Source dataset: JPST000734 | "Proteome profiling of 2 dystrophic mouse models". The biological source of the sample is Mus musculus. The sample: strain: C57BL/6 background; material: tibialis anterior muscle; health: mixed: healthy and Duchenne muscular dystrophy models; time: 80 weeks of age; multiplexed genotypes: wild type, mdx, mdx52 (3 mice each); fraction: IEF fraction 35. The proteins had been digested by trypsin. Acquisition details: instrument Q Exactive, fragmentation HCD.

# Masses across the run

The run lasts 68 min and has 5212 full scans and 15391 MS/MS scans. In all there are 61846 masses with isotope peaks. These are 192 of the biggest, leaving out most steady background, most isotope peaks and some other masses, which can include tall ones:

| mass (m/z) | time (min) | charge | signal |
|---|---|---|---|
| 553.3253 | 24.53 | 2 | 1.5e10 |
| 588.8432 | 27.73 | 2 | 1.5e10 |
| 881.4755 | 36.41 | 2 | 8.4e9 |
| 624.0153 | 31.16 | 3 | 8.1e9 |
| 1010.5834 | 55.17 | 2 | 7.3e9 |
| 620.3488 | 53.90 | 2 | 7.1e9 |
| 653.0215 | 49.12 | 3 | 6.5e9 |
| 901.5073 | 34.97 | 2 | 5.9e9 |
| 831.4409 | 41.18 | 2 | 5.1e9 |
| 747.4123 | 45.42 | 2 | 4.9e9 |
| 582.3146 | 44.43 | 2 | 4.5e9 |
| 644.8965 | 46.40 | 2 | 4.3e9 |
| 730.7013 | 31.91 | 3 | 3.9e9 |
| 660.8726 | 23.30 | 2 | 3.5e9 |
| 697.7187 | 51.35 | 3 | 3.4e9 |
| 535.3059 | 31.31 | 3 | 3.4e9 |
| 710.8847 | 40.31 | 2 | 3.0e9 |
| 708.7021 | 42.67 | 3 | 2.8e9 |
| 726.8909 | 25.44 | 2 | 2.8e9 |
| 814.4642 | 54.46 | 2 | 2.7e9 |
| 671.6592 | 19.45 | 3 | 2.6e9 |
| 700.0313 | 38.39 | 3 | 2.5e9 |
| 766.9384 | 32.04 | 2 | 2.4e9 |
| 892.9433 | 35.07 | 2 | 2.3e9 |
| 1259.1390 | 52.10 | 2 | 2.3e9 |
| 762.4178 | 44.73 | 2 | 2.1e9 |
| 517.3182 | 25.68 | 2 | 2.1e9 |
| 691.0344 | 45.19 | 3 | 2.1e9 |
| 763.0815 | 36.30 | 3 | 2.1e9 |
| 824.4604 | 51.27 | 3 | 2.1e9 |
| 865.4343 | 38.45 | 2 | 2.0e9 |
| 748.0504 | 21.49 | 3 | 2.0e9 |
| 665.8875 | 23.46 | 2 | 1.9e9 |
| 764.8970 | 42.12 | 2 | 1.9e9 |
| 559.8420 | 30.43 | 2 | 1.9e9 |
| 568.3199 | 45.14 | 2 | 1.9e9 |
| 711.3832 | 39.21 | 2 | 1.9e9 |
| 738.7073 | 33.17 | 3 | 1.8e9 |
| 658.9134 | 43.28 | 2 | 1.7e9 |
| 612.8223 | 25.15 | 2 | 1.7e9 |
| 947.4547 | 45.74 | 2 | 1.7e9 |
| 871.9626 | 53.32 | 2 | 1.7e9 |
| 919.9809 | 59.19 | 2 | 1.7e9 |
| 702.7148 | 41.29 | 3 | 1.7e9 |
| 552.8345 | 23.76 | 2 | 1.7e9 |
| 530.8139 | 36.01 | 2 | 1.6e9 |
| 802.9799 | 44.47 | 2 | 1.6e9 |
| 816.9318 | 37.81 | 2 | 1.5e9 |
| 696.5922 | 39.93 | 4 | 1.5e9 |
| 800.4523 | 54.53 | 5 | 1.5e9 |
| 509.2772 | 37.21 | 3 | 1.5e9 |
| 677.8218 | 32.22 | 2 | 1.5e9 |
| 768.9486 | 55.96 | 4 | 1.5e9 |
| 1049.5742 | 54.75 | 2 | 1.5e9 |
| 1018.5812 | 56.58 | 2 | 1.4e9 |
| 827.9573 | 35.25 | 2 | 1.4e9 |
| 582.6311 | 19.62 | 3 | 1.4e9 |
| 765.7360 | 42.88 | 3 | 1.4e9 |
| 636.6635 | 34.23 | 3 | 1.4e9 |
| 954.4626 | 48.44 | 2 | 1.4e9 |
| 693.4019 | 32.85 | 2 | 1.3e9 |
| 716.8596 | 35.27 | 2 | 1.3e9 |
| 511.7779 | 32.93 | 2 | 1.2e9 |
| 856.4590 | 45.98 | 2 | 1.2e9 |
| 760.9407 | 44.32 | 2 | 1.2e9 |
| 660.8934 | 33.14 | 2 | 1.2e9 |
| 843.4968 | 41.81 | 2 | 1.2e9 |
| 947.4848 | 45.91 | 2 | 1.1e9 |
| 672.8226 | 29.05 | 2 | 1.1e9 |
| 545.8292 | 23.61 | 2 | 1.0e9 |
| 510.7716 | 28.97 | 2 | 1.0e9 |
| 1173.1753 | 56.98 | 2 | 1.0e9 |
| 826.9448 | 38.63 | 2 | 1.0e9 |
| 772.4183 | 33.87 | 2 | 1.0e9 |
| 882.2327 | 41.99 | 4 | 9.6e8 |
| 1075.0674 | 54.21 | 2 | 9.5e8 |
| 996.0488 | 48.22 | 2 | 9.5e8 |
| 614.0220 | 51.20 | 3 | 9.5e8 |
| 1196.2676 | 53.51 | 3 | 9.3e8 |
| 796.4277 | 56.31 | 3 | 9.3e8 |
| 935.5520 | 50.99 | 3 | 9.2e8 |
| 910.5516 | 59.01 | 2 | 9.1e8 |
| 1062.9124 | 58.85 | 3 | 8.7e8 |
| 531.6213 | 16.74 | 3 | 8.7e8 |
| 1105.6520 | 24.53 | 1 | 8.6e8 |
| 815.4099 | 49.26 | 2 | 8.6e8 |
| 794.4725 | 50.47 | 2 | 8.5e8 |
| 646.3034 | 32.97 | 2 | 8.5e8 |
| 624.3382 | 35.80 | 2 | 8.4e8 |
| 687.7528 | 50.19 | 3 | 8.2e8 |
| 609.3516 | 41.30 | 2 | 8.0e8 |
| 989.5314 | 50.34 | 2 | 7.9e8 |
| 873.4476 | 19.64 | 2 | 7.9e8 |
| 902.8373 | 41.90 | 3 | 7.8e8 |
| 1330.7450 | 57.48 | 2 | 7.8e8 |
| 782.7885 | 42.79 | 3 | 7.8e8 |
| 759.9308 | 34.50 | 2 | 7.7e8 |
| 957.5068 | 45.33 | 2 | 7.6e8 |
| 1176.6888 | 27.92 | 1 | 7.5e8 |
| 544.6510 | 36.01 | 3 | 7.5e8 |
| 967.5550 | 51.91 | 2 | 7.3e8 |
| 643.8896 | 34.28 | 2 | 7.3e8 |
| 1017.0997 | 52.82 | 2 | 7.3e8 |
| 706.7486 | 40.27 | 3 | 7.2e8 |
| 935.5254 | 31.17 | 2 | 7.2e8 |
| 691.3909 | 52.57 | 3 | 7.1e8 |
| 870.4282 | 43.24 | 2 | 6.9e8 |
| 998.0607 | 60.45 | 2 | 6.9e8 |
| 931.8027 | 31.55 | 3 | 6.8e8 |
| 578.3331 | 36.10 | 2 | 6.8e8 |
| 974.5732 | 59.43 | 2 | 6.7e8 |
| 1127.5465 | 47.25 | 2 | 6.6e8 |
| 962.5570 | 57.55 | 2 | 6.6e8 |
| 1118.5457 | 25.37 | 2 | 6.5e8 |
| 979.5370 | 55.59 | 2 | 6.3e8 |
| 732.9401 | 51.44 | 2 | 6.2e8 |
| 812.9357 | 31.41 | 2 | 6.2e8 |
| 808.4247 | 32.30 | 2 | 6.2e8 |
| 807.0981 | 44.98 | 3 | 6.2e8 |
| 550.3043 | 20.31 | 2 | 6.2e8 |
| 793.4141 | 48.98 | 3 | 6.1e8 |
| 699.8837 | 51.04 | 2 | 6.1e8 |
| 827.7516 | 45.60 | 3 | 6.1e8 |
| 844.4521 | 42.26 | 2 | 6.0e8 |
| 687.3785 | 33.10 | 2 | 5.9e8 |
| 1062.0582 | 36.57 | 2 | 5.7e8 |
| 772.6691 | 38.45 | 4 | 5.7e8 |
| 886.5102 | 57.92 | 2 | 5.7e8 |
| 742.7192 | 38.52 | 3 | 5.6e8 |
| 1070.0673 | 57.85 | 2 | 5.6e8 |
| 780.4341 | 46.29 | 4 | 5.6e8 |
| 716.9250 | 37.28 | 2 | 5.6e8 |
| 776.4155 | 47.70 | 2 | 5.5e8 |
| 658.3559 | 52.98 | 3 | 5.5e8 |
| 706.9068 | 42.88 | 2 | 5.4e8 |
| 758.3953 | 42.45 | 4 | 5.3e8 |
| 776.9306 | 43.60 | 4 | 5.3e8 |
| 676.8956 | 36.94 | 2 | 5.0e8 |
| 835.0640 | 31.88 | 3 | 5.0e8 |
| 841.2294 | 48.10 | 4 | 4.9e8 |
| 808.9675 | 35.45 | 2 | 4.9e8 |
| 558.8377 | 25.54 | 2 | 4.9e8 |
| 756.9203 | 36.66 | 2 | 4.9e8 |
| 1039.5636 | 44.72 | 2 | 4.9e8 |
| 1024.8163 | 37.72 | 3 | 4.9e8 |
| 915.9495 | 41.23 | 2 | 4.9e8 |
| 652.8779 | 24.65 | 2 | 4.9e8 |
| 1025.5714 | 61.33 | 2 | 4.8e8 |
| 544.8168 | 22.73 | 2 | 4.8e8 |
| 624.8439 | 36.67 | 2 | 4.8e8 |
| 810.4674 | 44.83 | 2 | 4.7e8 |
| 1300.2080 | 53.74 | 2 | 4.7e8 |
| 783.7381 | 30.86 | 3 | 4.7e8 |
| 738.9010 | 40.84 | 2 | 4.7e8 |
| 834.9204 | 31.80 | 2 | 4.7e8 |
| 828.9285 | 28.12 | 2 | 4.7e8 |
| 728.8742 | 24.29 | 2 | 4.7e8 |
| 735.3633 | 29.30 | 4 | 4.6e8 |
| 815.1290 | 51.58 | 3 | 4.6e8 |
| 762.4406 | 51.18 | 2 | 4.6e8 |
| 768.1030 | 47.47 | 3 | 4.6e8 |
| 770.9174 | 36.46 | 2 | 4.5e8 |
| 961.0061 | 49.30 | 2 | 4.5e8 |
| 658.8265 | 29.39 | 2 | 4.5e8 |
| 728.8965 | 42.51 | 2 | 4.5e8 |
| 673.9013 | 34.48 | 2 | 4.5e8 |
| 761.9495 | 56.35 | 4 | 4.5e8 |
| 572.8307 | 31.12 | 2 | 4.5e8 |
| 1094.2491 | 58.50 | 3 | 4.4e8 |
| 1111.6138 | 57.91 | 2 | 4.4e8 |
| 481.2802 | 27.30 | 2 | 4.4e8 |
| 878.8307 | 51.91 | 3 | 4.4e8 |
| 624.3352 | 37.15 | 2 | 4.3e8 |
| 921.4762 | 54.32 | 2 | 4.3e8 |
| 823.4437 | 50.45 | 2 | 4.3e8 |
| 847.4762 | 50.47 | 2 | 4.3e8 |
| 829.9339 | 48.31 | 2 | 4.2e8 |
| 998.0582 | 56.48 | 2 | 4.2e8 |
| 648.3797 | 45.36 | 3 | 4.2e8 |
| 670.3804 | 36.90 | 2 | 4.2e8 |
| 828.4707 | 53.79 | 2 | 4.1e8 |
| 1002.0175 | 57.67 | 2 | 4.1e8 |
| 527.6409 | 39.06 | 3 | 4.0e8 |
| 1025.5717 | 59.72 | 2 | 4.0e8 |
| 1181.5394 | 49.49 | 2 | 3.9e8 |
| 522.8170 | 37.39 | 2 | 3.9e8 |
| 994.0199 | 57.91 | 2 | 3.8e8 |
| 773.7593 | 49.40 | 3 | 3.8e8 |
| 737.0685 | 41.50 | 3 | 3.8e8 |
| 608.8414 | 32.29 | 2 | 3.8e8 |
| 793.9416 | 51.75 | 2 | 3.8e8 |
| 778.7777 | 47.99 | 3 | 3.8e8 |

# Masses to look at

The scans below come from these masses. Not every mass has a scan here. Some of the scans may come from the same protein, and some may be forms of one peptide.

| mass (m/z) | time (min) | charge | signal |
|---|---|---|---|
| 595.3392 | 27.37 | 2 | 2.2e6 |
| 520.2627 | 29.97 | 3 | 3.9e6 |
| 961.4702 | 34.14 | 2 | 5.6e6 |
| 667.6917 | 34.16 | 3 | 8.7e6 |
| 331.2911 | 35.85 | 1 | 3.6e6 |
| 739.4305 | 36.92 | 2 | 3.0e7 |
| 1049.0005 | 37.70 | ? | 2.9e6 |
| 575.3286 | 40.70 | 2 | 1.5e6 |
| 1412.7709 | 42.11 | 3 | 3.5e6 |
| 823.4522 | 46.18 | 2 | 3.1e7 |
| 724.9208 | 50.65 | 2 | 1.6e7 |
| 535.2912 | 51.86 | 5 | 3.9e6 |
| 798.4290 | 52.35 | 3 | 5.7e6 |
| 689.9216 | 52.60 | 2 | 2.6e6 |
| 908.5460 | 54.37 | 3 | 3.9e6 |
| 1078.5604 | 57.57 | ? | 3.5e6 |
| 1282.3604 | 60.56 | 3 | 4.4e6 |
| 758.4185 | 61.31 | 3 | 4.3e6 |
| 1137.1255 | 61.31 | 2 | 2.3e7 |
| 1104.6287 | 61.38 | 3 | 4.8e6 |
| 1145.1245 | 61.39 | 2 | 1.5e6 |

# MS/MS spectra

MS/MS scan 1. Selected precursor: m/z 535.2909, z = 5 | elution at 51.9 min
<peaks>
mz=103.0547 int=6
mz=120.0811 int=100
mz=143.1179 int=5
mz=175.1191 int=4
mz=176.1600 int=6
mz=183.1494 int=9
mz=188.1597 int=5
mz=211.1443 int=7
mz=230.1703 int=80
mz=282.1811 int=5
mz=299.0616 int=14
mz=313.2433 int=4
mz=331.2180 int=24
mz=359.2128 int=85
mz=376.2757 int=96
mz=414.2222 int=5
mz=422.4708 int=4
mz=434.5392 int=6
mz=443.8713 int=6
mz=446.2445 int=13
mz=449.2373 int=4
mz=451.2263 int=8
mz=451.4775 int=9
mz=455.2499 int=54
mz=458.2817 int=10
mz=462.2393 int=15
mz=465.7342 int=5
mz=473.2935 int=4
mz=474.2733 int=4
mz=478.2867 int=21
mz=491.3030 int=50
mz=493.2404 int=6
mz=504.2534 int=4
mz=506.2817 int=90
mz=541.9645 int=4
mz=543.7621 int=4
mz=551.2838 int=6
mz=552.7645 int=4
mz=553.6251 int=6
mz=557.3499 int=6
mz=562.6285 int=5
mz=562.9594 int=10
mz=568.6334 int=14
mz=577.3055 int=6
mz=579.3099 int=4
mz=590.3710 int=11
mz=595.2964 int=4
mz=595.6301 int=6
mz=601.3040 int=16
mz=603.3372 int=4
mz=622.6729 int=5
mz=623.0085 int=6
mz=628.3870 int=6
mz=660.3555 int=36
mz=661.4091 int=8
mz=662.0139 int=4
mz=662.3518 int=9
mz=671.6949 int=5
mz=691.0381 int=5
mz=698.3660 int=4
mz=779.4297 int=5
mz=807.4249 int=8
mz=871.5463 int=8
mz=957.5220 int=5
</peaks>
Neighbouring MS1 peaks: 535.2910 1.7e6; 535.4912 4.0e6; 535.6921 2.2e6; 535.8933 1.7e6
Best match: [+229.1629]-EFPGFLENQK[+229.1629]DPLAVDK[+229.1629] with a calcium ion in place of two protons (+37.947 Da) (unlocalised) [very likely, 90%]
Protein: Protein S100-A10 (S100a10, P08207)
Fragment matches: 120.0811 -> imm F, 376.2757 -> y1, 506.2817 -> b2, 359.2128 -> b1, 230.1703 -> tag ion, 491.3030 -> y2, 660.3555 -> b4, 331.2180 -> a1, 478.2867 -> a2, 590.3710 -> y3, 183.1494 -> PL-CO internal, 871.5463 -> y6, 661.4091 -> y4, 807.4249 -> b5, 211.1443 -> PL internal, 623.0085 -> y12+++ isotope, 779.4297 -> a5, 671.6949 -> y13+++, 282.1811 -> PLA internal, 622.6729 -> y12+++, 603.3372 -> b3, 473.2935 -> y2-H2O, 474.2733 -> y2-NH3

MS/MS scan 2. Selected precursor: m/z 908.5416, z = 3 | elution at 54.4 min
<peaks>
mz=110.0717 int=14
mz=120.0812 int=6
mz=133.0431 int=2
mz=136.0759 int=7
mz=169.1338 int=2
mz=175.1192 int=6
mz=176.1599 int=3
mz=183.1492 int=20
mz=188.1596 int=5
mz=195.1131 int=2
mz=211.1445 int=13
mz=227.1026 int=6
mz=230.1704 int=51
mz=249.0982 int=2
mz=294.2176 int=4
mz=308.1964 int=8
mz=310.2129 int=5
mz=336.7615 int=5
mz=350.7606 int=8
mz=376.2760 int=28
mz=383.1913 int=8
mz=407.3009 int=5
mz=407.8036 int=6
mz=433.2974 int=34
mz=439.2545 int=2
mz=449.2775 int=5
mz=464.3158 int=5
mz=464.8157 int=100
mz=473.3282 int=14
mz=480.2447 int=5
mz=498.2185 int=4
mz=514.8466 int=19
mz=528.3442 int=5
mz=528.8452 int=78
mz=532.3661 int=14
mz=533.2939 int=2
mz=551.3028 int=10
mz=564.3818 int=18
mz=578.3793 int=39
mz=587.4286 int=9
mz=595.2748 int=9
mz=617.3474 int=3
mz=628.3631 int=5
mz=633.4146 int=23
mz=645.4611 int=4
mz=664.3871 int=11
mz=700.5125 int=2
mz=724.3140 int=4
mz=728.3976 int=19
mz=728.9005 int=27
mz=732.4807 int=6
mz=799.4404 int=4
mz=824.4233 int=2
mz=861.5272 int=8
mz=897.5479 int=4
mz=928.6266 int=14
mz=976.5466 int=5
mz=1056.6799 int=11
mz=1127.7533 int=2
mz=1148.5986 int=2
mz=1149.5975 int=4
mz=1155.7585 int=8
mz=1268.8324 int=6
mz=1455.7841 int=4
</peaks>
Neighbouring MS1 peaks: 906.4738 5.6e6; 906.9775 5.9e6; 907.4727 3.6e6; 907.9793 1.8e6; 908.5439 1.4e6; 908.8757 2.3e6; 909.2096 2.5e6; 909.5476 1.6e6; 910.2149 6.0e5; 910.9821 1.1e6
Best match: [+229.1629]-K[+229.1629]LLDQVIPPIGDDEVTVGK[+229.1629] [near certain, 99%]
Protein: Voltage-dependent L-type calcium channel subunit alpha-1S (Cacna1s, Q02789)
Fragment matches: 464.8157 -> b4++, 528.8452 -> b5++, 230.1704 -> tag ion, 578.3793 -> b6++, 433.2974 -> y2, 376.2760 -> y1, 728.9005 -> y12++ isotope, 633.4146 -> y4, 183.1492 -> IP-CO internal, 728.3976 -> y12++, 928.6266 -> b4, 532.3661 -> y3, 211.1445 -> IP internal, 1056.6799 -> b5, 587.4286 -> b1, 595.2748 -> PPIGDD internal, 308.1964 -> IPP internal, 1155.7585 -> b6, 350.7606 -> b2++, 383.1913 -> PIGD internal, 861.5272 -> y6, 1268.8324 -> b7, 732.4807 -> y5, 310.2129 -> VIP internal, 407.3009 -> b3++, 480.2447 -> PPIGD internal, 976.5466 -> y7, 1455.7841 -> y12, 294.2176 -> b1++, 498.2185 -> PIGDD internal, 1148.5986 -> y9, 700.5125 -> b2, 195.1131 -> PP internal, 1127.7533 -> a6

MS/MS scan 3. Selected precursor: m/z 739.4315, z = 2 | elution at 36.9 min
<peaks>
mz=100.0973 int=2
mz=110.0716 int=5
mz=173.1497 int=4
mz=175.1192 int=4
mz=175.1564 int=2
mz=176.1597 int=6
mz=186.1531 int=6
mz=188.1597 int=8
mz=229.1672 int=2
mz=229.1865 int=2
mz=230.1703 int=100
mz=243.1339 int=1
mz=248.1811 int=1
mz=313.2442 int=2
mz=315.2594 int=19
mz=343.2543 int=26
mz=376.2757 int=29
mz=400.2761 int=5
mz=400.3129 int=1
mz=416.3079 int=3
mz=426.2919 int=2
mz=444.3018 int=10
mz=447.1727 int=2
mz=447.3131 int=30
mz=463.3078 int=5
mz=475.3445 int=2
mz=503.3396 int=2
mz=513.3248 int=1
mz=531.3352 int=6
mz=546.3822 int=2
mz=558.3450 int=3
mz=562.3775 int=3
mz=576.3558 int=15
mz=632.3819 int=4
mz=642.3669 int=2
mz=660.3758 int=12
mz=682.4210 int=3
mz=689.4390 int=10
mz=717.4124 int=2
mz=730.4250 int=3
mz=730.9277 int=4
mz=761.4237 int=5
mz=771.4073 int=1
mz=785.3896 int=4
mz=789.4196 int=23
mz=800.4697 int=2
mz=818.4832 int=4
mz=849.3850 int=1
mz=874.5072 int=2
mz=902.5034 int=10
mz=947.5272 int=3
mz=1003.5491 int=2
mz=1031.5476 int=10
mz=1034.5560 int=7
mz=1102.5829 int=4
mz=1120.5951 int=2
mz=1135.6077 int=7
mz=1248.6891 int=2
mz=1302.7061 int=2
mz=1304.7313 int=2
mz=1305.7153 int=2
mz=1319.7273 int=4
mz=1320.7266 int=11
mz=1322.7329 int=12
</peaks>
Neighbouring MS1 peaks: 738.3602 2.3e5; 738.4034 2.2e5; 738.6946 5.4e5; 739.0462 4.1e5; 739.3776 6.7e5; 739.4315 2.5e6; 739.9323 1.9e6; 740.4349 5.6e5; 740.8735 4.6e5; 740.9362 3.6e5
Best match: [+229.1629]-LTSEEIEAK[+229.1629] [near certain, 99%]
Protein: Cullin-5 (Cul5, Q9D5V5)
Fragment matches: 230.1703 -> tag ion, 447.3131 -> y2, 376.2757 -> y1, 343.2543 -> b1, 789.4196 -> b5, 315.2594 -> a1, 576.3558 -> y3, 660.3758 -> b4, 902.5034 -> b6, 1031.5476 -> b7, 689.4390 -> y4, 444.3018 -> b2, 1135.6077 -> y8, 1034.5560 -> y7, 531.3352 -> b3, 761.4237 -> a5, 818.4832 -> y5, 632.3819 -> a4, 730.9277 -> precursor-H2O++ isotope, 1102.5829 -> b8, 730.4250 -> precursor-H2O++, 558.3450 -> y3-H2O, 947.5272 -> y6, 416.3079 -> a2, 874.5072 -> a6, 426.2919 -> b2-H2O, 1003.5491 -> a7, 503.3396 -> a3, 642.3669 -> b4-H2O, 800.4697 -> y5-H2O, 447.1727 -> TSEE internal, 513.3248 -> b3-H2O, 771.4073 -> b5-H2O, 243.1339 -> EI internal

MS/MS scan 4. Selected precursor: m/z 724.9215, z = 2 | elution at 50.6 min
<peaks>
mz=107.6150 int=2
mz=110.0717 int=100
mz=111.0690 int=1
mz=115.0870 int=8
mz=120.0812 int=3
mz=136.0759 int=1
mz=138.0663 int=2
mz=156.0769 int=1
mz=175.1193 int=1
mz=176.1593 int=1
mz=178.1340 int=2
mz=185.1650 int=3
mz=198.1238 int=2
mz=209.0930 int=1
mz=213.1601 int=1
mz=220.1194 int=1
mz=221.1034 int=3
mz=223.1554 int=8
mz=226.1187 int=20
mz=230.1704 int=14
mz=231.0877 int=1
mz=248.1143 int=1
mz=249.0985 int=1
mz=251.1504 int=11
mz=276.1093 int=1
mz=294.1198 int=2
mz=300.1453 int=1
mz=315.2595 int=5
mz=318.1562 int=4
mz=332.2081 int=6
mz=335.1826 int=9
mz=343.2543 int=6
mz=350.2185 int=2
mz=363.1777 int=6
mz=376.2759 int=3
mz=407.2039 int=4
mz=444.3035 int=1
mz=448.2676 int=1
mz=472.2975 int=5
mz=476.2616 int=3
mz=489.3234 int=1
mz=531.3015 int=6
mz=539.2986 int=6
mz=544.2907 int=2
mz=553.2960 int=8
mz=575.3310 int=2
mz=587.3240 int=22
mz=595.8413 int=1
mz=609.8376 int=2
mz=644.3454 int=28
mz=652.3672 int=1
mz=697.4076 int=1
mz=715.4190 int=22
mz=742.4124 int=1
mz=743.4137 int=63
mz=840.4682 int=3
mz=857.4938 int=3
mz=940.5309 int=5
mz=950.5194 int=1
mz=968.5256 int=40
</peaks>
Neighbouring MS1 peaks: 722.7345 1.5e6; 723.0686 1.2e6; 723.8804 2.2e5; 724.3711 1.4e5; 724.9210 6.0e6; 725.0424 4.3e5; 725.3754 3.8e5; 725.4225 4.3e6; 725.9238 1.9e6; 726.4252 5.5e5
Best match: [+229.1629]-IEDGVPQHLVL [near certain, 99%]
Protein: Collagen alpha-3(VI) chain (Col6a3, E9PWQ3)
Fragment matches: 110.0717 -> imm H, 743.4137 -> b5, 968.5256 -> b7, 644.3454 -> b4, 715.4190 -> a5, 587.3240 -> b3, 226.1187 -> PQ internal, 230.1704 -> tag ion, 251.1504 -> HL internal, 553.2960 -> b8++, 223.1554 -> HL-CO internal, 343.2543 -> b1, 363.1777 -> PQH internal, 472.2975 -> b2, 940.5309 -> a7, 315.2595 -> a1, 476.2616 -> PQHL internal, 840.4682 -> b6, 198.1238 -> PQ-CO internal, 544.2907 -> b8-H2O++, 350.2185 -> HLV internal, 609.8376 -> b9++, 575.3310 -> PQHLV internal, 213.1601 -> y2-H2O, 950.5194 -> b7-H2O, 444.3035 -> a2

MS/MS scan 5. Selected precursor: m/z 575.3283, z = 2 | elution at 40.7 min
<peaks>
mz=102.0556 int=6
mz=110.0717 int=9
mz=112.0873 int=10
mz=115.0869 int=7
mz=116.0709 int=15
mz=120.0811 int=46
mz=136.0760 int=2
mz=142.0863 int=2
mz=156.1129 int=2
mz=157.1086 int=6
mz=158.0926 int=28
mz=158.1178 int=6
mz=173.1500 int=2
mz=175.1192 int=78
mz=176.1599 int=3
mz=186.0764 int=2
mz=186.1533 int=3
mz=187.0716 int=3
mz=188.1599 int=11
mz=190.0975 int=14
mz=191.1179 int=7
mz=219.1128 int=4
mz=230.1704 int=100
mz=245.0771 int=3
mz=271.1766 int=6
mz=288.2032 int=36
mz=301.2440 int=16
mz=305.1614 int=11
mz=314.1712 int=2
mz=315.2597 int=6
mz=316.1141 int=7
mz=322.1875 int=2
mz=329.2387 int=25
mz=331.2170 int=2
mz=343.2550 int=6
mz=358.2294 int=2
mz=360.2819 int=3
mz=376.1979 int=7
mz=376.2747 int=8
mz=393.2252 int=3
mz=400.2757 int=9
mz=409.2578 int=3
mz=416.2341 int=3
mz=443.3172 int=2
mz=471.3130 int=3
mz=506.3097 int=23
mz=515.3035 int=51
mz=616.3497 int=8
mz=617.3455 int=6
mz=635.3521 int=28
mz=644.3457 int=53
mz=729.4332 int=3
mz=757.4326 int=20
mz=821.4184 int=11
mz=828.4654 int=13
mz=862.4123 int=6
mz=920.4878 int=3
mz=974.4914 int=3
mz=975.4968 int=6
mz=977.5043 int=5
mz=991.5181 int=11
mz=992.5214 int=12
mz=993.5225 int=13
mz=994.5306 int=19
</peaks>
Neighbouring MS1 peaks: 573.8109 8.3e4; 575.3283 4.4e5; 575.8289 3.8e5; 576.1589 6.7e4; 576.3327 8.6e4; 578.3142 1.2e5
Best match: [+229.1629]-VADEIAFR [near certain, 99%]
Protein: Phosphorylated adapter RNA export protein (Phax, Q9JJT9)
Fragment matches: 230.1704 -> tag ion, 175.1192 -> y1, 644.3457 -> b4, 515.3035 -> b3, 120.0811 -> imm F, 635.3521 -> y5, 158.0926 -> y1-NH3, 329.2387 -> b1, 506.3097 -> y4, 757.4326 -> b5, 301.2440 -> a1, 828.4654 -> b6, 821.4184 -> y7, 305.1614 -> y2-NH3, 112.0873 -> imm R-NH3, 400.2757 -> b2, 616.3497 -> a4, 376.1979 -> y3-NH3, 316.1141 -> ADE internal, 191.1179 -> AF-CO internal, 102.0556 -> imm E, 617.3455 -> y5-H2O, 157.1086 -> y1-H2O, 219.1128 -> AF internal, 393.2252 -> y3, 729.4332 -> a5, 187.0716 -> AD internal, 245.0771 -> DE internal, 322.1875 -> y2, 314.1712 -> EIA internal

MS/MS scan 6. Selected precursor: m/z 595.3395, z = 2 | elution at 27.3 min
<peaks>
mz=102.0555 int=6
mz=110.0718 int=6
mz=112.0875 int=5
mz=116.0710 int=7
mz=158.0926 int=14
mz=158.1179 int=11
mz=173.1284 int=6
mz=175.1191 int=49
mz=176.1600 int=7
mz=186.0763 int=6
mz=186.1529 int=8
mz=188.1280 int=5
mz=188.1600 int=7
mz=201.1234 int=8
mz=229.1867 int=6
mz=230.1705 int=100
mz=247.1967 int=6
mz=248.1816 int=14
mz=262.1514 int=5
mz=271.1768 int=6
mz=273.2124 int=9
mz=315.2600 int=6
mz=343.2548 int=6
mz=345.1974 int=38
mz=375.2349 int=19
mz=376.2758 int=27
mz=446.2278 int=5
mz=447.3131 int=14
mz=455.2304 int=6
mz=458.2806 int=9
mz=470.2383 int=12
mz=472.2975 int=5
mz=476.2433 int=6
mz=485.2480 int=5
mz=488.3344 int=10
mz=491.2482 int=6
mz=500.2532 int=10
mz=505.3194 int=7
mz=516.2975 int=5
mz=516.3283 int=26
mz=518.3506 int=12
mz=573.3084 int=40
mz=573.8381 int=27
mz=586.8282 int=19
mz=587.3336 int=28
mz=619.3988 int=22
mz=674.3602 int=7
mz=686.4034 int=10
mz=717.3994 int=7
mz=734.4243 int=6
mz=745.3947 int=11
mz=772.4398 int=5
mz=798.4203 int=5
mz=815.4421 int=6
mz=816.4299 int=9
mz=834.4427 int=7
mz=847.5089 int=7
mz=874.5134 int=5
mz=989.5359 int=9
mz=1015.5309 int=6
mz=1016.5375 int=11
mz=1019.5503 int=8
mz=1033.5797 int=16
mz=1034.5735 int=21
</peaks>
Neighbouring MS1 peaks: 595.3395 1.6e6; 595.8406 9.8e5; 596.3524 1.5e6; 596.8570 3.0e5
Best match: no reliable match

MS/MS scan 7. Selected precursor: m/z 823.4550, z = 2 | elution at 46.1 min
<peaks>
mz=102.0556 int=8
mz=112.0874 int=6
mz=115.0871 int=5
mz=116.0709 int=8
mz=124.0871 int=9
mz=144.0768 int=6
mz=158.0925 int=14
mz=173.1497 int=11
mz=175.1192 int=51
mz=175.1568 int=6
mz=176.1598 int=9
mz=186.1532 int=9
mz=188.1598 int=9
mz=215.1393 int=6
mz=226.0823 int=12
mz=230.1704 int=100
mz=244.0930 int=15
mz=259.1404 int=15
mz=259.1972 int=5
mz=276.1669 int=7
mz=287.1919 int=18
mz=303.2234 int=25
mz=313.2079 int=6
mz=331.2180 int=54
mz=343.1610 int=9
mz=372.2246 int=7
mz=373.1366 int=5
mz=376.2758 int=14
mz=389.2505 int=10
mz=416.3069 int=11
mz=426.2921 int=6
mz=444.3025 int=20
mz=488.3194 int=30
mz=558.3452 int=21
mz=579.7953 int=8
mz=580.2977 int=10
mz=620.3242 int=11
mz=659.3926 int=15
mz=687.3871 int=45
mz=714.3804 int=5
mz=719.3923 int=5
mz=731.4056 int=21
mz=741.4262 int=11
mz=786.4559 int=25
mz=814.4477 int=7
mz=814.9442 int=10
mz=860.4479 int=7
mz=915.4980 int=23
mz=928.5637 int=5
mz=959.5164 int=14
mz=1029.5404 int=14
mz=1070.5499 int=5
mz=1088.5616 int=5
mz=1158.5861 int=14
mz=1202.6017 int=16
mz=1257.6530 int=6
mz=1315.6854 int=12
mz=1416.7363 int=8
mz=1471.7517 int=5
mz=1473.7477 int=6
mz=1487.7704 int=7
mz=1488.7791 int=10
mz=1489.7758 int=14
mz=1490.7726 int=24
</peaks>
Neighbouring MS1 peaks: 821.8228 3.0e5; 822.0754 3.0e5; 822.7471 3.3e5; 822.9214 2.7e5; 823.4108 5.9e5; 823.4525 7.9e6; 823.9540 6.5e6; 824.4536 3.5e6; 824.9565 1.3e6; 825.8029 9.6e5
Best match: [+229.1629]-TINEVENQ[+0.9840]VLTR [near certain, 98%]
Protein: Alpha-actinin-3 (Actn3, O88990)
Fragment matches: 230.1704 -> tag ion, 331.2180 -> b1, 175.1192 -> y1, 687.3871 -> b4, 488.3194 -> y4, 786.4559 -> b5, 303.2234 -> a1, 915.4980 -> b6, 558.3452 -> b3, 731.4056 -> y6, 444.3025 -> b2, 1202.6017 -> y10, 244.0930 -> NE internal, 259.1404 -> y2-NH3, 659.3926 -> a4, 1158.5861 -> b8, 959.5164 -> y8, 158.0925 -> y1-NH3, 1029.5404 -> b7, 226.0823 -> NE-H2O internal, 1315.6854 -> y11, 416.3069 -> a2, 389.2505 -> y3, 814.9442 -> precursor-NH3++, 343.1610 -> NEV internal, 102.0556 -> imm E, 860.4479 -> y7, 372.2246 -> y3-NH3, 276.1669 -> y2, 814.4477 -> precursor-H2O++, 1257.6530 -> b9, 426.2921 -> b2-H2O, 112.0874 -> imm R-NH3, 215.1393 -> LT internal, 1088.5616 -> y9, 714.3804 -> y6-NH3, 373.1366 -> ENQ[+0.9840] internal, 1070.5499 -> y9-H2O

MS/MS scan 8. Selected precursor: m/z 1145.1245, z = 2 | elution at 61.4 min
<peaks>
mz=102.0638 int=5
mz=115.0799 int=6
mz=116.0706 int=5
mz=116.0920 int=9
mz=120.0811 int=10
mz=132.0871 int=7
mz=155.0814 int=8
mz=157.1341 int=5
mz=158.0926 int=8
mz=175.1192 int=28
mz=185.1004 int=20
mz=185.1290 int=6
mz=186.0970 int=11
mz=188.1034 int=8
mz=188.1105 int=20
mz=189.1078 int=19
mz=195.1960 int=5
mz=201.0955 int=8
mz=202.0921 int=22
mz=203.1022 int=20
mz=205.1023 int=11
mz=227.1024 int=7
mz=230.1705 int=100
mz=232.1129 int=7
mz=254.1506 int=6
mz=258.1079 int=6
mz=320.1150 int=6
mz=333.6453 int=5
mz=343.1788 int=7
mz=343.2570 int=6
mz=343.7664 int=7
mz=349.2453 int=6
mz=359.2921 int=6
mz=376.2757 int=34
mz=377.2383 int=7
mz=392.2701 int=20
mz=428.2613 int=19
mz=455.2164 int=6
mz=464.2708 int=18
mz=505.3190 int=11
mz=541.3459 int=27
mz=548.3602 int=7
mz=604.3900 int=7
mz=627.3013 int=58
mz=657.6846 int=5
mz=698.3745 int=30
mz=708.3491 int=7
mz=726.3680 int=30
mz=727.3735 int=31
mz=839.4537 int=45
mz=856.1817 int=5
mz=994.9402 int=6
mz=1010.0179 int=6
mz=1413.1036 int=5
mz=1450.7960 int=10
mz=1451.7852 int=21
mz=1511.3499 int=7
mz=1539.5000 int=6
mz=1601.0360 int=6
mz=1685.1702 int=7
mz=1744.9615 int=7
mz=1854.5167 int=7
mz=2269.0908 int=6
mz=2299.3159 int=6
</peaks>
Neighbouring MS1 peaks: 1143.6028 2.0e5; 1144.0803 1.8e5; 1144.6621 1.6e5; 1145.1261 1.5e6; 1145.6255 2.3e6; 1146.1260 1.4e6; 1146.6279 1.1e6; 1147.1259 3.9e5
Best match: [+229.1629]-FSM[+31.9898]VLPEVEAALAEIPGVR [toss-up, 40%]
Protein: Isochorismatase domain-containing protein 1 (Isoc1, Q91V64), if the peptide is right
Fragment matches: 230.1705 -> tag ion, 627.3013 -> b3, 839.4537 -> b5, 698.3745 -> a4, 726.3680 -> b4, 175.1192 -> y1, 541.3459 -> y5, 428.2613 -> y4, 464.2708 -> b2, 1450.7960 -> y14, 120.0811 -> imm F, 158.0926 -> y1-NH3, 377.2383 -> b1, 455.2164 -> PEVE internal, 349.2453 -> a1, 254.1506 -> PGV internal

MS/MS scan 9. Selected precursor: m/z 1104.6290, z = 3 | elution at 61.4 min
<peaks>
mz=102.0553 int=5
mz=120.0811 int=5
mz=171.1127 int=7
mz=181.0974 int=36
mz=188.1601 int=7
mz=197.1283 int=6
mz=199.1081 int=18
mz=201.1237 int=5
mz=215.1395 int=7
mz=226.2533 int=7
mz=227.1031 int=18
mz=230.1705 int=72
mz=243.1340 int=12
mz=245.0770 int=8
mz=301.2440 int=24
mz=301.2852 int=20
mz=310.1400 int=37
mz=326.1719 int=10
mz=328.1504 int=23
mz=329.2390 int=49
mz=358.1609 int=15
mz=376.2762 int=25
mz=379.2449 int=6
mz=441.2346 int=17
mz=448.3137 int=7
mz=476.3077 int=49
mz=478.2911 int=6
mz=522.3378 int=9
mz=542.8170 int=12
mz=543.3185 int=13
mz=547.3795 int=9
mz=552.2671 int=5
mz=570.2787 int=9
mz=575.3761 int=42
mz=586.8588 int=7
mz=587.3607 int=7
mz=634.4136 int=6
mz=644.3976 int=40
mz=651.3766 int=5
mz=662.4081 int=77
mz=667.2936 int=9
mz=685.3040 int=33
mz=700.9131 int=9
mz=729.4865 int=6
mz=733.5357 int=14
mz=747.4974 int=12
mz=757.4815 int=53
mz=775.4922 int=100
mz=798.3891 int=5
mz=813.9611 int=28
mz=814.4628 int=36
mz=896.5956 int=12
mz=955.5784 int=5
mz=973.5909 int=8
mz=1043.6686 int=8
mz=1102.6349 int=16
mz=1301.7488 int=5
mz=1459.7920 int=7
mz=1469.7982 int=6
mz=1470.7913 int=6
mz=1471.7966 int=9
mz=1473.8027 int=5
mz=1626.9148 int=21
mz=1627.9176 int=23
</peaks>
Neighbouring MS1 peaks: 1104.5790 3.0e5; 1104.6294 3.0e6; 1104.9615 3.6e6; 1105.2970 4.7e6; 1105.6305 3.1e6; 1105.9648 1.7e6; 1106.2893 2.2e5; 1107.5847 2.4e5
Best match: [+229.1629]-VFVSLPTELEDLIPEVEEFYK[+229.1629]K[+229.1629] [near certain, 99%]
Protein: Cullin-5 (Cul5, Q9D5V5)
Fragment matches: 775.4922 -> b5, 662.4081 -> b4, 230.1705 -> tag ion, 757.4815 -> b5-H2O, 476.3077 -> b2, 329.2390 -> b1, 575.3761 -> b3, 644.3976 -> b4-H2O, 310.1400 -> PTE-H2O internal, 814.4628 -> y9++ isotope, 181.0974 -> PT-H2O internal, 685.3040 -> PTELED internal, 813.9611 -> y9++, 376.2762 -> y1, 301.2440 -> a1, 328.1504 -> PTE internal, 1627.9176 -> y9 isotope, 1626.9148 -> y9, 227.1031 -> PE internal, 199.1081 -> PT internal, 441.2346 -> LPTE internal, 1102.6349 -> b8, 358.1609 -> LED internal, 733.5357 -> y2, 243.1340 -> EL internal, 896.5956 -> y3, 747.4974 -> a5, 326.1719 -> PEV internal, 570.2787 -> PTELE internal, 700.9131 -> y7++, 547.3795 -> a3, 522.3378 -> y4++, 245.0770 -> ED internal, 973.5909 -> b7, 1043.6686 -> y4, 1459.7920 -> b11, 448.3137 -> a2, 215.1395 -> EL-CO internal, 587.3607 -> y5++ isotope, 171.1127 -> PT-CO internal, 586.8588 -> y5++, 634.4136 -> a4, 102.0553 -> imm E, 120.0811 -> imm F, 201.1237 -> SL internal, 955.5784 -> b7-H2O, 651.3766 -> y6++, 1301.7488 -> y6

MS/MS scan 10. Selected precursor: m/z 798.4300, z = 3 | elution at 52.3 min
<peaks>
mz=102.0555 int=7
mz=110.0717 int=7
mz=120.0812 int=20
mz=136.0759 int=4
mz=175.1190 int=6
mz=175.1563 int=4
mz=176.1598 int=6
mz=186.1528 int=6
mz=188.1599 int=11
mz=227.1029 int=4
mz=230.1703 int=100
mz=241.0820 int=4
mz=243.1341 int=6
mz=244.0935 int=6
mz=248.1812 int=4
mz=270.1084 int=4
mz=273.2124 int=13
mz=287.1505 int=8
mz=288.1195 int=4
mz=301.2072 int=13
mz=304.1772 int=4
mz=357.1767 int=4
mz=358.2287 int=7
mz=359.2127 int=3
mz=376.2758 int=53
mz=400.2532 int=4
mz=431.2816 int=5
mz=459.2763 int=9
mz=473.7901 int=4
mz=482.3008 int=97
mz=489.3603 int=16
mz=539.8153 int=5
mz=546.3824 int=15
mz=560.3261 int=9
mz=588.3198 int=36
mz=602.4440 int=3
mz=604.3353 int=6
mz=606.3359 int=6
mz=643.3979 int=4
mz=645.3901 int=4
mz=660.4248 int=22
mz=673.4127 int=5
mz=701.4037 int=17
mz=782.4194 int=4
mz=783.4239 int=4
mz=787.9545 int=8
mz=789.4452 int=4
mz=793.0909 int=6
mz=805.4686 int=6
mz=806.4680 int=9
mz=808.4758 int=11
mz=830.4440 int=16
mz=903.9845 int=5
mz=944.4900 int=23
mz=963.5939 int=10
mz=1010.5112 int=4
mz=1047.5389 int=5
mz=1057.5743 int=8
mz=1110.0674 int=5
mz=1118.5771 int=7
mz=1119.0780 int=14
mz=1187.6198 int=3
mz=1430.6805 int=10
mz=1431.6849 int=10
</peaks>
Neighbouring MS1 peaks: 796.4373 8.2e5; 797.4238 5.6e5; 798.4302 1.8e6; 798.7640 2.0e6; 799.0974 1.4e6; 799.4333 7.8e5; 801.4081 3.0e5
Best match: [+229.1629]-AGTQ[+0.9840]IENIEEDFRNGLK[+229.1629] [near certain, 99%]
Protein: Alpha-actinin-3 (Actn3, O88990) (or a close relative)
Fragment matches: 230.1703 -> tag ion, 482.3008 -> y6++, 376.2758 -> y1, 588.3198 -> b4, 944.4900 -> b7, 660.4248 -> y4, 120.0812 -> imm F, 701.4037 -> b5, 830.4440 -> b6, 489.3603 -> y2, 546.3824 -> y3, 301.2072 -> b1, 273.2124 -> a1, 1431.6849 -> b11 isotope, 1430.6805 -> b11, 963.5939 -> y6, 560.3261 -> a4, 459.2763 -> b3, 1057.5743 -> b8, 102.0555 -> imm E, 358.2287 -> b2, 604.3353 -> y8++, 244.0935 -> EN internal, 243.1341 -> Q[+0.9840]I internal, 673.4127 -> a5, 431.2816 -> a3, 539.8153 -> y7++, 643.3979 -> y4-NH3, 473.7901 -> y6-NH3++, 304.1772 -> FR internal, 782.4194 -> y11++, 400.2532 -> y5-NH3++, 270.1084 -> GTQ[+0.9840]-H2O internal, 288.1195 -> GTQ[+0.9840] internal, 357.1767 -> IEN internal

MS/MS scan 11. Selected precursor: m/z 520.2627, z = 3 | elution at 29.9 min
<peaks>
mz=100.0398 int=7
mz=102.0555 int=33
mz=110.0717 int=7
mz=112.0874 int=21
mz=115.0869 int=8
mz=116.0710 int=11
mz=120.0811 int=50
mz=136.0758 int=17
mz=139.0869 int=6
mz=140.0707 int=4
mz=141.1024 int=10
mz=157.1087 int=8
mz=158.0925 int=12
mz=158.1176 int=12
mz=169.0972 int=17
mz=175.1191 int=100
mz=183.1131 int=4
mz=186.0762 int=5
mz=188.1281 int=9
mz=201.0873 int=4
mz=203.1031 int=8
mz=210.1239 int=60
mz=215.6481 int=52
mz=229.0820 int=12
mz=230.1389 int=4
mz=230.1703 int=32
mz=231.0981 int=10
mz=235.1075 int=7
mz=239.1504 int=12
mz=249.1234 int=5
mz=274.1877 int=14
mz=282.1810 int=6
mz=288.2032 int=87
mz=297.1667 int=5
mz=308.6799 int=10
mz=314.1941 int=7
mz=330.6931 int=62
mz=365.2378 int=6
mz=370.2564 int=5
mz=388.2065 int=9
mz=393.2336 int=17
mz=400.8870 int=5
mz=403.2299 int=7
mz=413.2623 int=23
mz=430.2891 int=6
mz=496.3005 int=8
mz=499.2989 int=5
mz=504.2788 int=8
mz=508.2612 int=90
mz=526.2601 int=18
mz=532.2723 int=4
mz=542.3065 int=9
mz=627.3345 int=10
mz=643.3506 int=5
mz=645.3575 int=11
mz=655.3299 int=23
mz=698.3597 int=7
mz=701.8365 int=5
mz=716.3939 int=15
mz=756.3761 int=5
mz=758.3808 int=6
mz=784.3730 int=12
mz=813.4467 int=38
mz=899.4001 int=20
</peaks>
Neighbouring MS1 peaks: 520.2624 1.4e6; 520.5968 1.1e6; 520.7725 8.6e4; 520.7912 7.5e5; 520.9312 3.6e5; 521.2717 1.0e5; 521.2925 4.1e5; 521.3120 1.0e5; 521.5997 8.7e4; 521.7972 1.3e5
Best match: [+229.1629]-YDFEDTEVRR [near certain, 99%]
Protein: Voltage-dependent L-type calcium channel subunit alpha-1S (Cacna1s, Q02789)
Fragment matches: 175.1191 -> y1, 508.2612 -> b2, 330.6931 -> y5++, 215.6481 -> y3++, 120.0811 -> imm F, 102.0555 -> imm E, 230.1703 -> tag ion, 413.2623 -> y3-NH3, 655.3299 -> b3, 112.0874 -> imm R-NH3, 899.4001 -> b5, 526.2601 -> y8++, 393.2336 -> b1, 136.0758 -> imm Y, 784.3730 -> b4, 158.0925 -> y1-NH3, 231.0981 -> TE internal, 627.3345 -> a3, 388.2065 -> y6++, 542.3065 -> y4-NH3, 203.1031 -> TE-CO internal, 157.1087 -> y1-H2O, 314.1941 -> y2-NH3, 758.3808 -> y6-NH3, 365.2378 -> a1, 430.2891 -> y3, 756.3761 -> a4, 643.3506 -> y5-NH3

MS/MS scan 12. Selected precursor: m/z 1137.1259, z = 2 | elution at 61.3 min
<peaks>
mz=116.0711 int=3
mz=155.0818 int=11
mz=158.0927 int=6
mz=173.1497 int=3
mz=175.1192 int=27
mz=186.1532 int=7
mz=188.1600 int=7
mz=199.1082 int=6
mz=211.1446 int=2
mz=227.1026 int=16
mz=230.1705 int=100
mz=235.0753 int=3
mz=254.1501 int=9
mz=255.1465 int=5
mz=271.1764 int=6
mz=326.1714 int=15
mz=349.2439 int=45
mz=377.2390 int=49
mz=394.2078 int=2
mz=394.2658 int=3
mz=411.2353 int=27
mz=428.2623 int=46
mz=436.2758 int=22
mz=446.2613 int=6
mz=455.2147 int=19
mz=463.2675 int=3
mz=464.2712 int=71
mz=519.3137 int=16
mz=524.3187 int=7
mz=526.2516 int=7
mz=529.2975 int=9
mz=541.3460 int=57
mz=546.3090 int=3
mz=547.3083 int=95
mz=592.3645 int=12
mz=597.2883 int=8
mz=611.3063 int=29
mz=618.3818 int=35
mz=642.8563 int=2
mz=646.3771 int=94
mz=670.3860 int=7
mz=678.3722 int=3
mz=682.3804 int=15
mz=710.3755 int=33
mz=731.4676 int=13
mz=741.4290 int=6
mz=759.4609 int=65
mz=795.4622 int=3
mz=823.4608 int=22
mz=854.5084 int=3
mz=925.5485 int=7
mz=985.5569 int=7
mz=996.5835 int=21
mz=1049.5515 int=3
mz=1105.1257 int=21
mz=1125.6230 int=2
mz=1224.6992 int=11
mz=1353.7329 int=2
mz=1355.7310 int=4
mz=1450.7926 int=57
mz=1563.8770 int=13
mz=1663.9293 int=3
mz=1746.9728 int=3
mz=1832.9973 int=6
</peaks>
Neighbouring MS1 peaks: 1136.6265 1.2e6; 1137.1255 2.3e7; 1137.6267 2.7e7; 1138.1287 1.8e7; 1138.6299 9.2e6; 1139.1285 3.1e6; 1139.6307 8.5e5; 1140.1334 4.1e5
Best match: [+229.1629]-FSM[+15.9949]VLPEVEAALAEIPGVR [near certain, 99%]
Protein: Isochorismatase domain-containing protein 1 (Isoc1, Q91V64)
Fragment matches: 230.1705 -> tag ion, 547.3083 -> b3-CH4SO, 646.3771 -> b4-CH4SO, 464.2712 -> b2, 759.4609 -> b5-CH4SO, 541.3460 -> y5, 1450.7926 -> y14, 377.2390 -> b1, 428.2623 -> y4, 349.2439 -> a1, 710.3755 -> b4, 611.3063 -> b3, 411.2353 -> y4-NH3, 175.1192 -> y1, 823.4608 -> b5, 436.2758 -> a2, 1105.1257 -> precursor-CH4SO++, 996.5835 -> y10, 455.2147 -> PEVE internal, 227.1026 -> PE internal, 326.1714 -> PEV internal, 682.3804 -> a4, 1563.8770 -> y15, 155.0818 -> PG internal, 1224.6992 -> y12, 254.1501 -> PGV internal, 597.2883 -> PEVEAA internal, 670.3860 -> y6, 925.5485 -> y9, 526.2516 -> PEVEA internal, 524.3187 -> y5-NH3, 985.5569 -> b7-CH4SO, 199.1082 -> PE-CO internal, 446.2613 -> b2-H2O, 741.4290 -> y7, 158.0927 -> y1-NH3, 854.5084 -> y8, 1049.5515 -> b7, 235.0753 -> SM[+15.9949] internal, 795.4622 -> a5, 1353.7329 -> y13, 211.1446 -> LP internal, 1125.6230 -> y11

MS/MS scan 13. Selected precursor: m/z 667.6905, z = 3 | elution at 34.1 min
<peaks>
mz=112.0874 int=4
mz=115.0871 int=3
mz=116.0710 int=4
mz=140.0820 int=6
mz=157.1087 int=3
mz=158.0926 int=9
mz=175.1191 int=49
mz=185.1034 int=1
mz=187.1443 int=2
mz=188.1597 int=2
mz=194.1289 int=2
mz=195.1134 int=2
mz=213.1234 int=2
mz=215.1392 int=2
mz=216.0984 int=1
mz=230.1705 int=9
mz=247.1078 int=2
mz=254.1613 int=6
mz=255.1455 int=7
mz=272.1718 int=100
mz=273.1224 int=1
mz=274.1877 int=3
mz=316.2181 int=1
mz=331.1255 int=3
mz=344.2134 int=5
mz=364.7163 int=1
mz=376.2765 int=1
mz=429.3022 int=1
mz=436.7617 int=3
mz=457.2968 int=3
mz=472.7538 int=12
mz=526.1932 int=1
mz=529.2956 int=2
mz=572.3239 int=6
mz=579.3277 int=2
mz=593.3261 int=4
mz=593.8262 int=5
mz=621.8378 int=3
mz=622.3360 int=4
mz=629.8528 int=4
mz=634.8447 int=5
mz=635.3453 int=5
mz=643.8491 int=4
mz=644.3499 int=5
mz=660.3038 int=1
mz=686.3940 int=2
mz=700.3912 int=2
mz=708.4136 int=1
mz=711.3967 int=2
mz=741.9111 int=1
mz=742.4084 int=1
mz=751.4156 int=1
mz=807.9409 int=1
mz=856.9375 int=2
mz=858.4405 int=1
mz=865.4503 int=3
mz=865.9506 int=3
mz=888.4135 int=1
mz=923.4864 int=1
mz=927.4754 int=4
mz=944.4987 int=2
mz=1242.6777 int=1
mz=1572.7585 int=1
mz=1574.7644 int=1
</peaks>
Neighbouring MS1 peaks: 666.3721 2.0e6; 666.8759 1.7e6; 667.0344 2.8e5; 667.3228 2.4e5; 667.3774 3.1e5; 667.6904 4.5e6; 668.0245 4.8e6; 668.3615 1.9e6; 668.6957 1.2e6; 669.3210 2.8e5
Best match: [+229.1629]-NIDRTDLQTITNDPR [near certain, 99%]
Protein: Collagen alpha-3(VI) chain (Col6a3, E9PWQ3)
Fragment matches: 272.1718 -> y2, 175.1191 -> y1, 472.7538 -> b6++, 230.1705 -> tag ion, 158.0926 -> y1-NH3, 255.1455 -> y2-NH3, 254.1613 -> y2-H2O, 572.3239 -> b3, 635.3453 -> b9-H2O++ isotope, 634.8447 -> b9-H2O++, 344.2134 -> b1, 644.3499 -> b9++ isotope, 593.8262 -> b8++ isotope, 643.8491 -> b9++, 593.3261 -> b8++, 112.0874 -> imm R-NH3, 927.4754 -> b6-NH3, 865.9506 -> b13++ isotope, 457.2968 -> b2, 331.1255 -> TND internal, 157.1087 -> y1-H2O, 865.4503 -> b13++, 944.4987 -> b6, 529.2956 -> b7++, 187.1443 -> TI-CO internal, 215.1392 -> TI internal, 700.3912 -> b10++, 856.9375 -> b13-NH3++, 711.3967 -> b4-NH3, 364.7163 -> b4++, 216.0984 -> TN internal, 742.4084 -> b11-NH3++, 807.9409 -> b12++, 429.3022 -> a2, 741.9111 -> b11-H2O++, 316.2181 -> a1

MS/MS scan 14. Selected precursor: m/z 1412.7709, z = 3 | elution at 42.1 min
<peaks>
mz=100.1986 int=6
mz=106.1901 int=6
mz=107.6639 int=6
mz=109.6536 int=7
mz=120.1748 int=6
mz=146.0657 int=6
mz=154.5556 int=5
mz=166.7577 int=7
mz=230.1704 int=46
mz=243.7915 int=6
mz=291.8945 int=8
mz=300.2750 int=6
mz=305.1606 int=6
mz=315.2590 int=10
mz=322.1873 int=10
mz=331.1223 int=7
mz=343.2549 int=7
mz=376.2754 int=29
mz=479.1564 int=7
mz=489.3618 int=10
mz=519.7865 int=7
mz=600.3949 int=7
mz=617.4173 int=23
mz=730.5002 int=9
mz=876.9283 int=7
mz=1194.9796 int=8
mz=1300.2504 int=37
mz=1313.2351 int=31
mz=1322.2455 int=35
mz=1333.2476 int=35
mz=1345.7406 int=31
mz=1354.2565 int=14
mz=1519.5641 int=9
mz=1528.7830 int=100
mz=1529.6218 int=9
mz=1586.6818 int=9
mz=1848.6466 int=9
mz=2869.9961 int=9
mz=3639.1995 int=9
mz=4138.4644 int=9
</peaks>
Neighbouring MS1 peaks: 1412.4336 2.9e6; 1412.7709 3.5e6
Best match: no peptide assigned

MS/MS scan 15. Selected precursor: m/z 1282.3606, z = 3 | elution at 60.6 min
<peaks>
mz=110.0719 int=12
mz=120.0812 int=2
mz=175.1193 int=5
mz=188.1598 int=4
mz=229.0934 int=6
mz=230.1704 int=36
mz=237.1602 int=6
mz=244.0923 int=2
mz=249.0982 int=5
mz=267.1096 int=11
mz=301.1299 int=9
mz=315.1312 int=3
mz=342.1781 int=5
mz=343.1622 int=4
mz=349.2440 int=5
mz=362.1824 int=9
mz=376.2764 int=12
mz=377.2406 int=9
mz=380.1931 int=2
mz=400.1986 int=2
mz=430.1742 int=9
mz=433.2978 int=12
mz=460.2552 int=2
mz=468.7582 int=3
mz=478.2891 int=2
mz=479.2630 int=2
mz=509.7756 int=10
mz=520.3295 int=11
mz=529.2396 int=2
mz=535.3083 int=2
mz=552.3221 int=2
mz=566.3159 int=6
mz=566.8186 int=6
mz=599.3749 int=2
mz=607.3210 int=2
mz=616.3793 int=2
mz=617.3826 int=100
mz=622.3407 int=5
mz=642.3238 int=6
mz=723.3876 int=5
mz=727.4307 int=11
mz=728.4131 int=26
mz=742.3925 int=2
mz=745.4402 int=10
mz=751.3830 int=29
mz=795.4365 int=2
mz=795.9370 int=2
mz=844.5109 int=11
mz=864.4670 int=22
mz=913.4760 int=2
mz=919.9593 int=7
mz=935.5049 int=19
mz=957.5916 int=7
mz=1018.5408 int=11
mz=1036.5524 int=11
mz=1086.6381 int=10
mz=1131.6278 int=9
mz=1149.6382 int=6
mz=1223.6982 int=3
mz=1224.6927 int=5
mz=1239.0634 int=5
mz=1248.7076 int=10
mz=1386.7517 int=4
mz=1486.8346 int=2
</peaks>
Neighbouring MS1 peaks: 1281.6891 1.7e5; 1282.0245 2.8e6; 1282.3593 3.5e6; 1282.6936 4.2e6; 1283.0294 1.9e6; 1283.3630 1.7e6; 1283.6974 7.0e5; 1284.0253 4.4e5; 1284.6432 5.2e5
Best match: [+229.1629]-FTGSELATLVNNLNDAQDIIVYHELVQPSGK[+229.1629] at M+1 [very likely, 95%]
Protein: Very low-density lipoprotein receptor (Vldlr, P98156)
Fragment matches: 617.3826 -> y4, 230.1704 -> tag ion, 751.3830 -> b5, 728.4131 -> y5-NH3, 864.4670 -> b6, 935.5049 -> b7, 110.0719 -> imm H, 376.2764 -> y1, 433.2978 -> y2, 727.4307 -> y5-H2O, 267.1096 -> HE internal, 1036.5524 -> b8, 520.3295 -> y3, 844.5109 -> y6, 1018.5408 -> b8-H2O, 745.4402 -> y5, 1248.7076 -> b10, 1086.6381 -> y8, 301.1299 -> YH internal, 430.1742 -> YHE internal, 362.1824 -> HEL-H2O internal, 1131.6278 -> b9-H2O, 377.2406 -> b1, 957.5916 -> y7, 229.0934 -> NN internal, 1149.6382 -> b9, 1224.6927 -> y9 isotope, 249.0982 -> HE-H2O internal, 622.3407 -> b4, 723.3876 -> a5, 342.1781 -> NNL internal, 349.2440 -> a1, 343.1622 -> LND internal, 1386.7517 -> y10, 315.1312 -> DAQ internal, 1223.6982 -> y9, 244.0923 -> QD internal, 400.1986 -> VYH internal, 535.3083 -> b3, 529.2396 -> VYHE internal, 479.2630 -> HELV internal, 478.2891 -> b2, 599.3749 -> y4-H2O, 380.1931 -> HEL internal, 120.0812 -> imm F

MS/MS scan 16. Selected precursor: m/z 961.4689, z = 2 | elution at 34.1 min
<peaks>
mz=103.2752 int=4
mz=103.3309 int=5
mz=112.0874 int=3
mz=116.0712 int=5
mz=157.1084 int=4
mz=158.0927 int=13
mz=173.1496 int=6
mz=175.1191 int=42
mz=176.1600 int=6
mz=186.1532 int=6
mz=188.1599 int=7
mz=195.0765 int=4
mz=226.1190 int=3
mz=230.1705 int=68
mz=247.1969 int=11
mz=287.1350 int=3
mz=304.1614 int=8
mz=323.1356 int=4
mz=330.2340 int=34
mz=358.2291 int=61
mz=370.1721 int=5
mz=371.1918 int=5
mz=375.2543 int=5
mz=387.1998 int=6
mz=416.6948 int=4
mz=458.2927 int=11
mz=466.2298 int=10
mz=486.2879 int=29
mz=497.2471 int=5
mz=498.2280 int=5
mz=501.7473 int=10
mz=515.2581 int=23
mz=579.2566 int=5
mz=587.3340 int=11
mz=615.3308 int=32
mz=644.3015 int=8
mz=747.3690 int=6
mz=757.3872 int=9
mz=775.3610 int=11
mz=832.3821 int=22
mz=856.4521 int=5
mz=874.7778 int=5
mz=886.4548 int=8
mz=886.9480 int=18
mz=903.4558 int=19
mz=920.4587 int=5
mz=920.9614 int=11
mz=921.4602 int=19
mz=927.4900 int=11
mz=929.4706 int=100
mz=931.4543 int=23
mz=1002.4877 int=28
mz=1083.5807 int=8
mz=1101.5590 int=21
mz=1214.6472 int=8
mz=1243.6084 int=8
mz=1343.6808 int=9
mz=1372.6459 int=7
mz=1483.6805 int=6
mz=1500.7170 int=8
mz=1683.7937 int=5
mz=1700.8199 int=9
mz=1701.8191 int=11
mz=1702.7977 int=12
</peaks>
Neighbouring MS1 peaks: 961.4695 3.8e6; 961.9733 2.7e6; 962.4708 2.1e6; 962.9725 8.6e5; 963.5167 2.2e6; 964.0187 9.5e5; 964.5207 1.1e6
Best match: [+229.1629]-QQEC[+57.0215]GVAVLEQM[+15.9949]ER [near certain, 99%]
Protein: Evolutionarily conserved signaling intermediate in Toll pathway, mitochondrial (Ecsit, Q9QZH6)
Fragment matches: 929.4706 -> precursor-CH4SO++, 230.1705 -> tag ion, 358.2291 -> b1, 175.1191 -> y1, 330.2340 -> a1, 615.3308 -> b3, 486.2879 -> b2, 1002.4877 -> b7, 515.2581 -> y4-CH4SO, 931.4543 -> b6, 832.3821 -> b5, 1101.5590 -> b8, 903.4558 -> a6, 158.0927 -> y1-NH3, 587.3340 -> a3, 927.4900 -> y8-CH4SO, 775.3610 -> b4, 458.2927 -> a2, 757.3872 -> y6-CH4SO, 1343.6808 -> b10, 1083.5807 -> y10-CH4SO, 1214.6472 -> b9, 644.3015 -> y5-CH4SO, 304.1614 -> y2, 1500.7170 -> y13-CH4SO, 1243.6084 -> y11-CH4SO, 1372.6459 -> y12-CH4SO, 747.3690 -> a4, 387.1998 -> y3-CH4SO, 579.2566 -> y4, 371.1918 -> LEQ internal, 920.4587 -> y7, 856.4521 -> y7-CH4SO, 157.1084 -> y1-H2O, 287.1350 -> y2-NH3, 112.0874 -> imm R-NH3

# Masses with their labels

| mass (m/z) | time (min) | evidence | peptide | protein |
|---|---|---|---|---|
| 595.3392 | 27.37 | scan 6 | unassigned | - |
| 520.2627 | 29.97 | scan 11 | [+229.1629]-YDFEDTEVRR | Cacna1s |
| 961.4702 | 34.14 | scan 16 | [+229.1629]-QQEC[+57.0215]GVAVLEQM[+15.9949]ER | Ecsit |
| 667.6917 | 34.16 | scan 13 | [+229.1629]-NIDRTDLQTITNDPR | Col6a3 |
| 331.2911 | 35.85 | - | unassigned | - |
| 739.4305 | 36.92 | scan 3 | [+229.1629]-LTSEEIEAK[+229.1629] | Cul5 |
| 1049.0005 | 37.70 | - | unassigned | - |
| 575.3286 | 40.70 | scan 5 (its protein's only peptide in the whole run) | [+229.1629]-VADEIAFR | Phax (rests on one peptide) |
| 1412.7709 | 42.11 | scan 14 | unassigned | - |
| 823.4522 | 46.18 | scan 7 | [+229.1629]-TINEVENQ[+0.9840]VLTR | Actn3 |
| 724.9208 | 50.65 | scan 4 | [+229.1629]-IEDGVPQHLVL | Col6a3 |
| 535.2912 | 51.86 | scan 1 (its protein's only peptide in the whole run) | [+229.1629]-EFPGFLENQK[+229.1629]DPLAVDK[+229.1629] with a calcium ion in place of two protons (+37.947 Da) (unlocalised) | S100a10 (rests on one peptide) |
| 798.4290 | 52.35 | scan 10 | [+229.1629]-AGTQ[+0.9840]IENIEEDFRNGLK[+229.1629] | Actn3 (or a close relative) |
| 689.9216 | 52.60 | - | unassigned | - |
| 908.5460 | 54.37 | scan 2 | [+229.1629]-K[+229.1629]LLDQVIPPIGDDEVTVGK[+229.1629] | Cacna1s |
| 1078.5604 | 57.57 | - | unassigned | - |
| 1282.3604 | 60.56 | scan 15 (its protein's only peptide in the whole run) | [+229.1629]-FTGSELATLVNNLNDAQDIIVYHELVQPSGK[+229.1629] at M+1 | Vldlr (rests on one peptide) |
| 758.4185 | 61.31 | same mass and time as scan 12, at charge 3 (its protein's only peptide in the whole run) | [+229.1629]-FSM[+15.9949]VLPEVEAALAEIPGVR | Isoc1 (rests on one peptide) |
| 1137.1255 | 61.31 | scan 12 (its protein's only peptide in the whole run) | [+229.1629]-FSM[+15.9949]VLPEVEAALAEIPGVR | Isoc1 (rests on one peptide) |
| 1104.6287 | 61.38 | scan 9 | [+229.1629]-VFVSLPTELEDLIPEVEEFYK[+229.1629]K[+229.1629] | Cul5 |
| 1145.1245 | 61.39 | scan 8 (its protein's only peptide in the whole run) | [+229.1629]-FSM[+31.9898]VLPEVEAALAEIPGVR (only a guess) | Isoc1, if the peptide is right (rests on one peptide) |

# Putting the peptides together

- Scans 2 and 11: 2 peptides of Voltage-dependent L-type calcium channel subunit alpha-1S (Cacna1s, Q02789). These scans cover residues 585-594 and 1504-1522 of its 1852 residues.
- Scans 3 and 9: 2 peptides of Cullin-5 (Cul5, Q9D5V5). These scans cover residues 425-433 and 543-564 of its 780 residues.
- Scans 4 and 13: 2 peptides of Collagen alpha-3(VI) chain (Col6a3, E9PWQ3). These scans cover residues 1533-1543 and 1574-1588 of its 3284 residues.
- Scans 7 and 10: 2 peptides of Alpha-actinin-3 (Actn3, O88990). These scans cover residues 61-77 and 740-751 of its 900 residues. 1 of the peptides could also come from a close relative.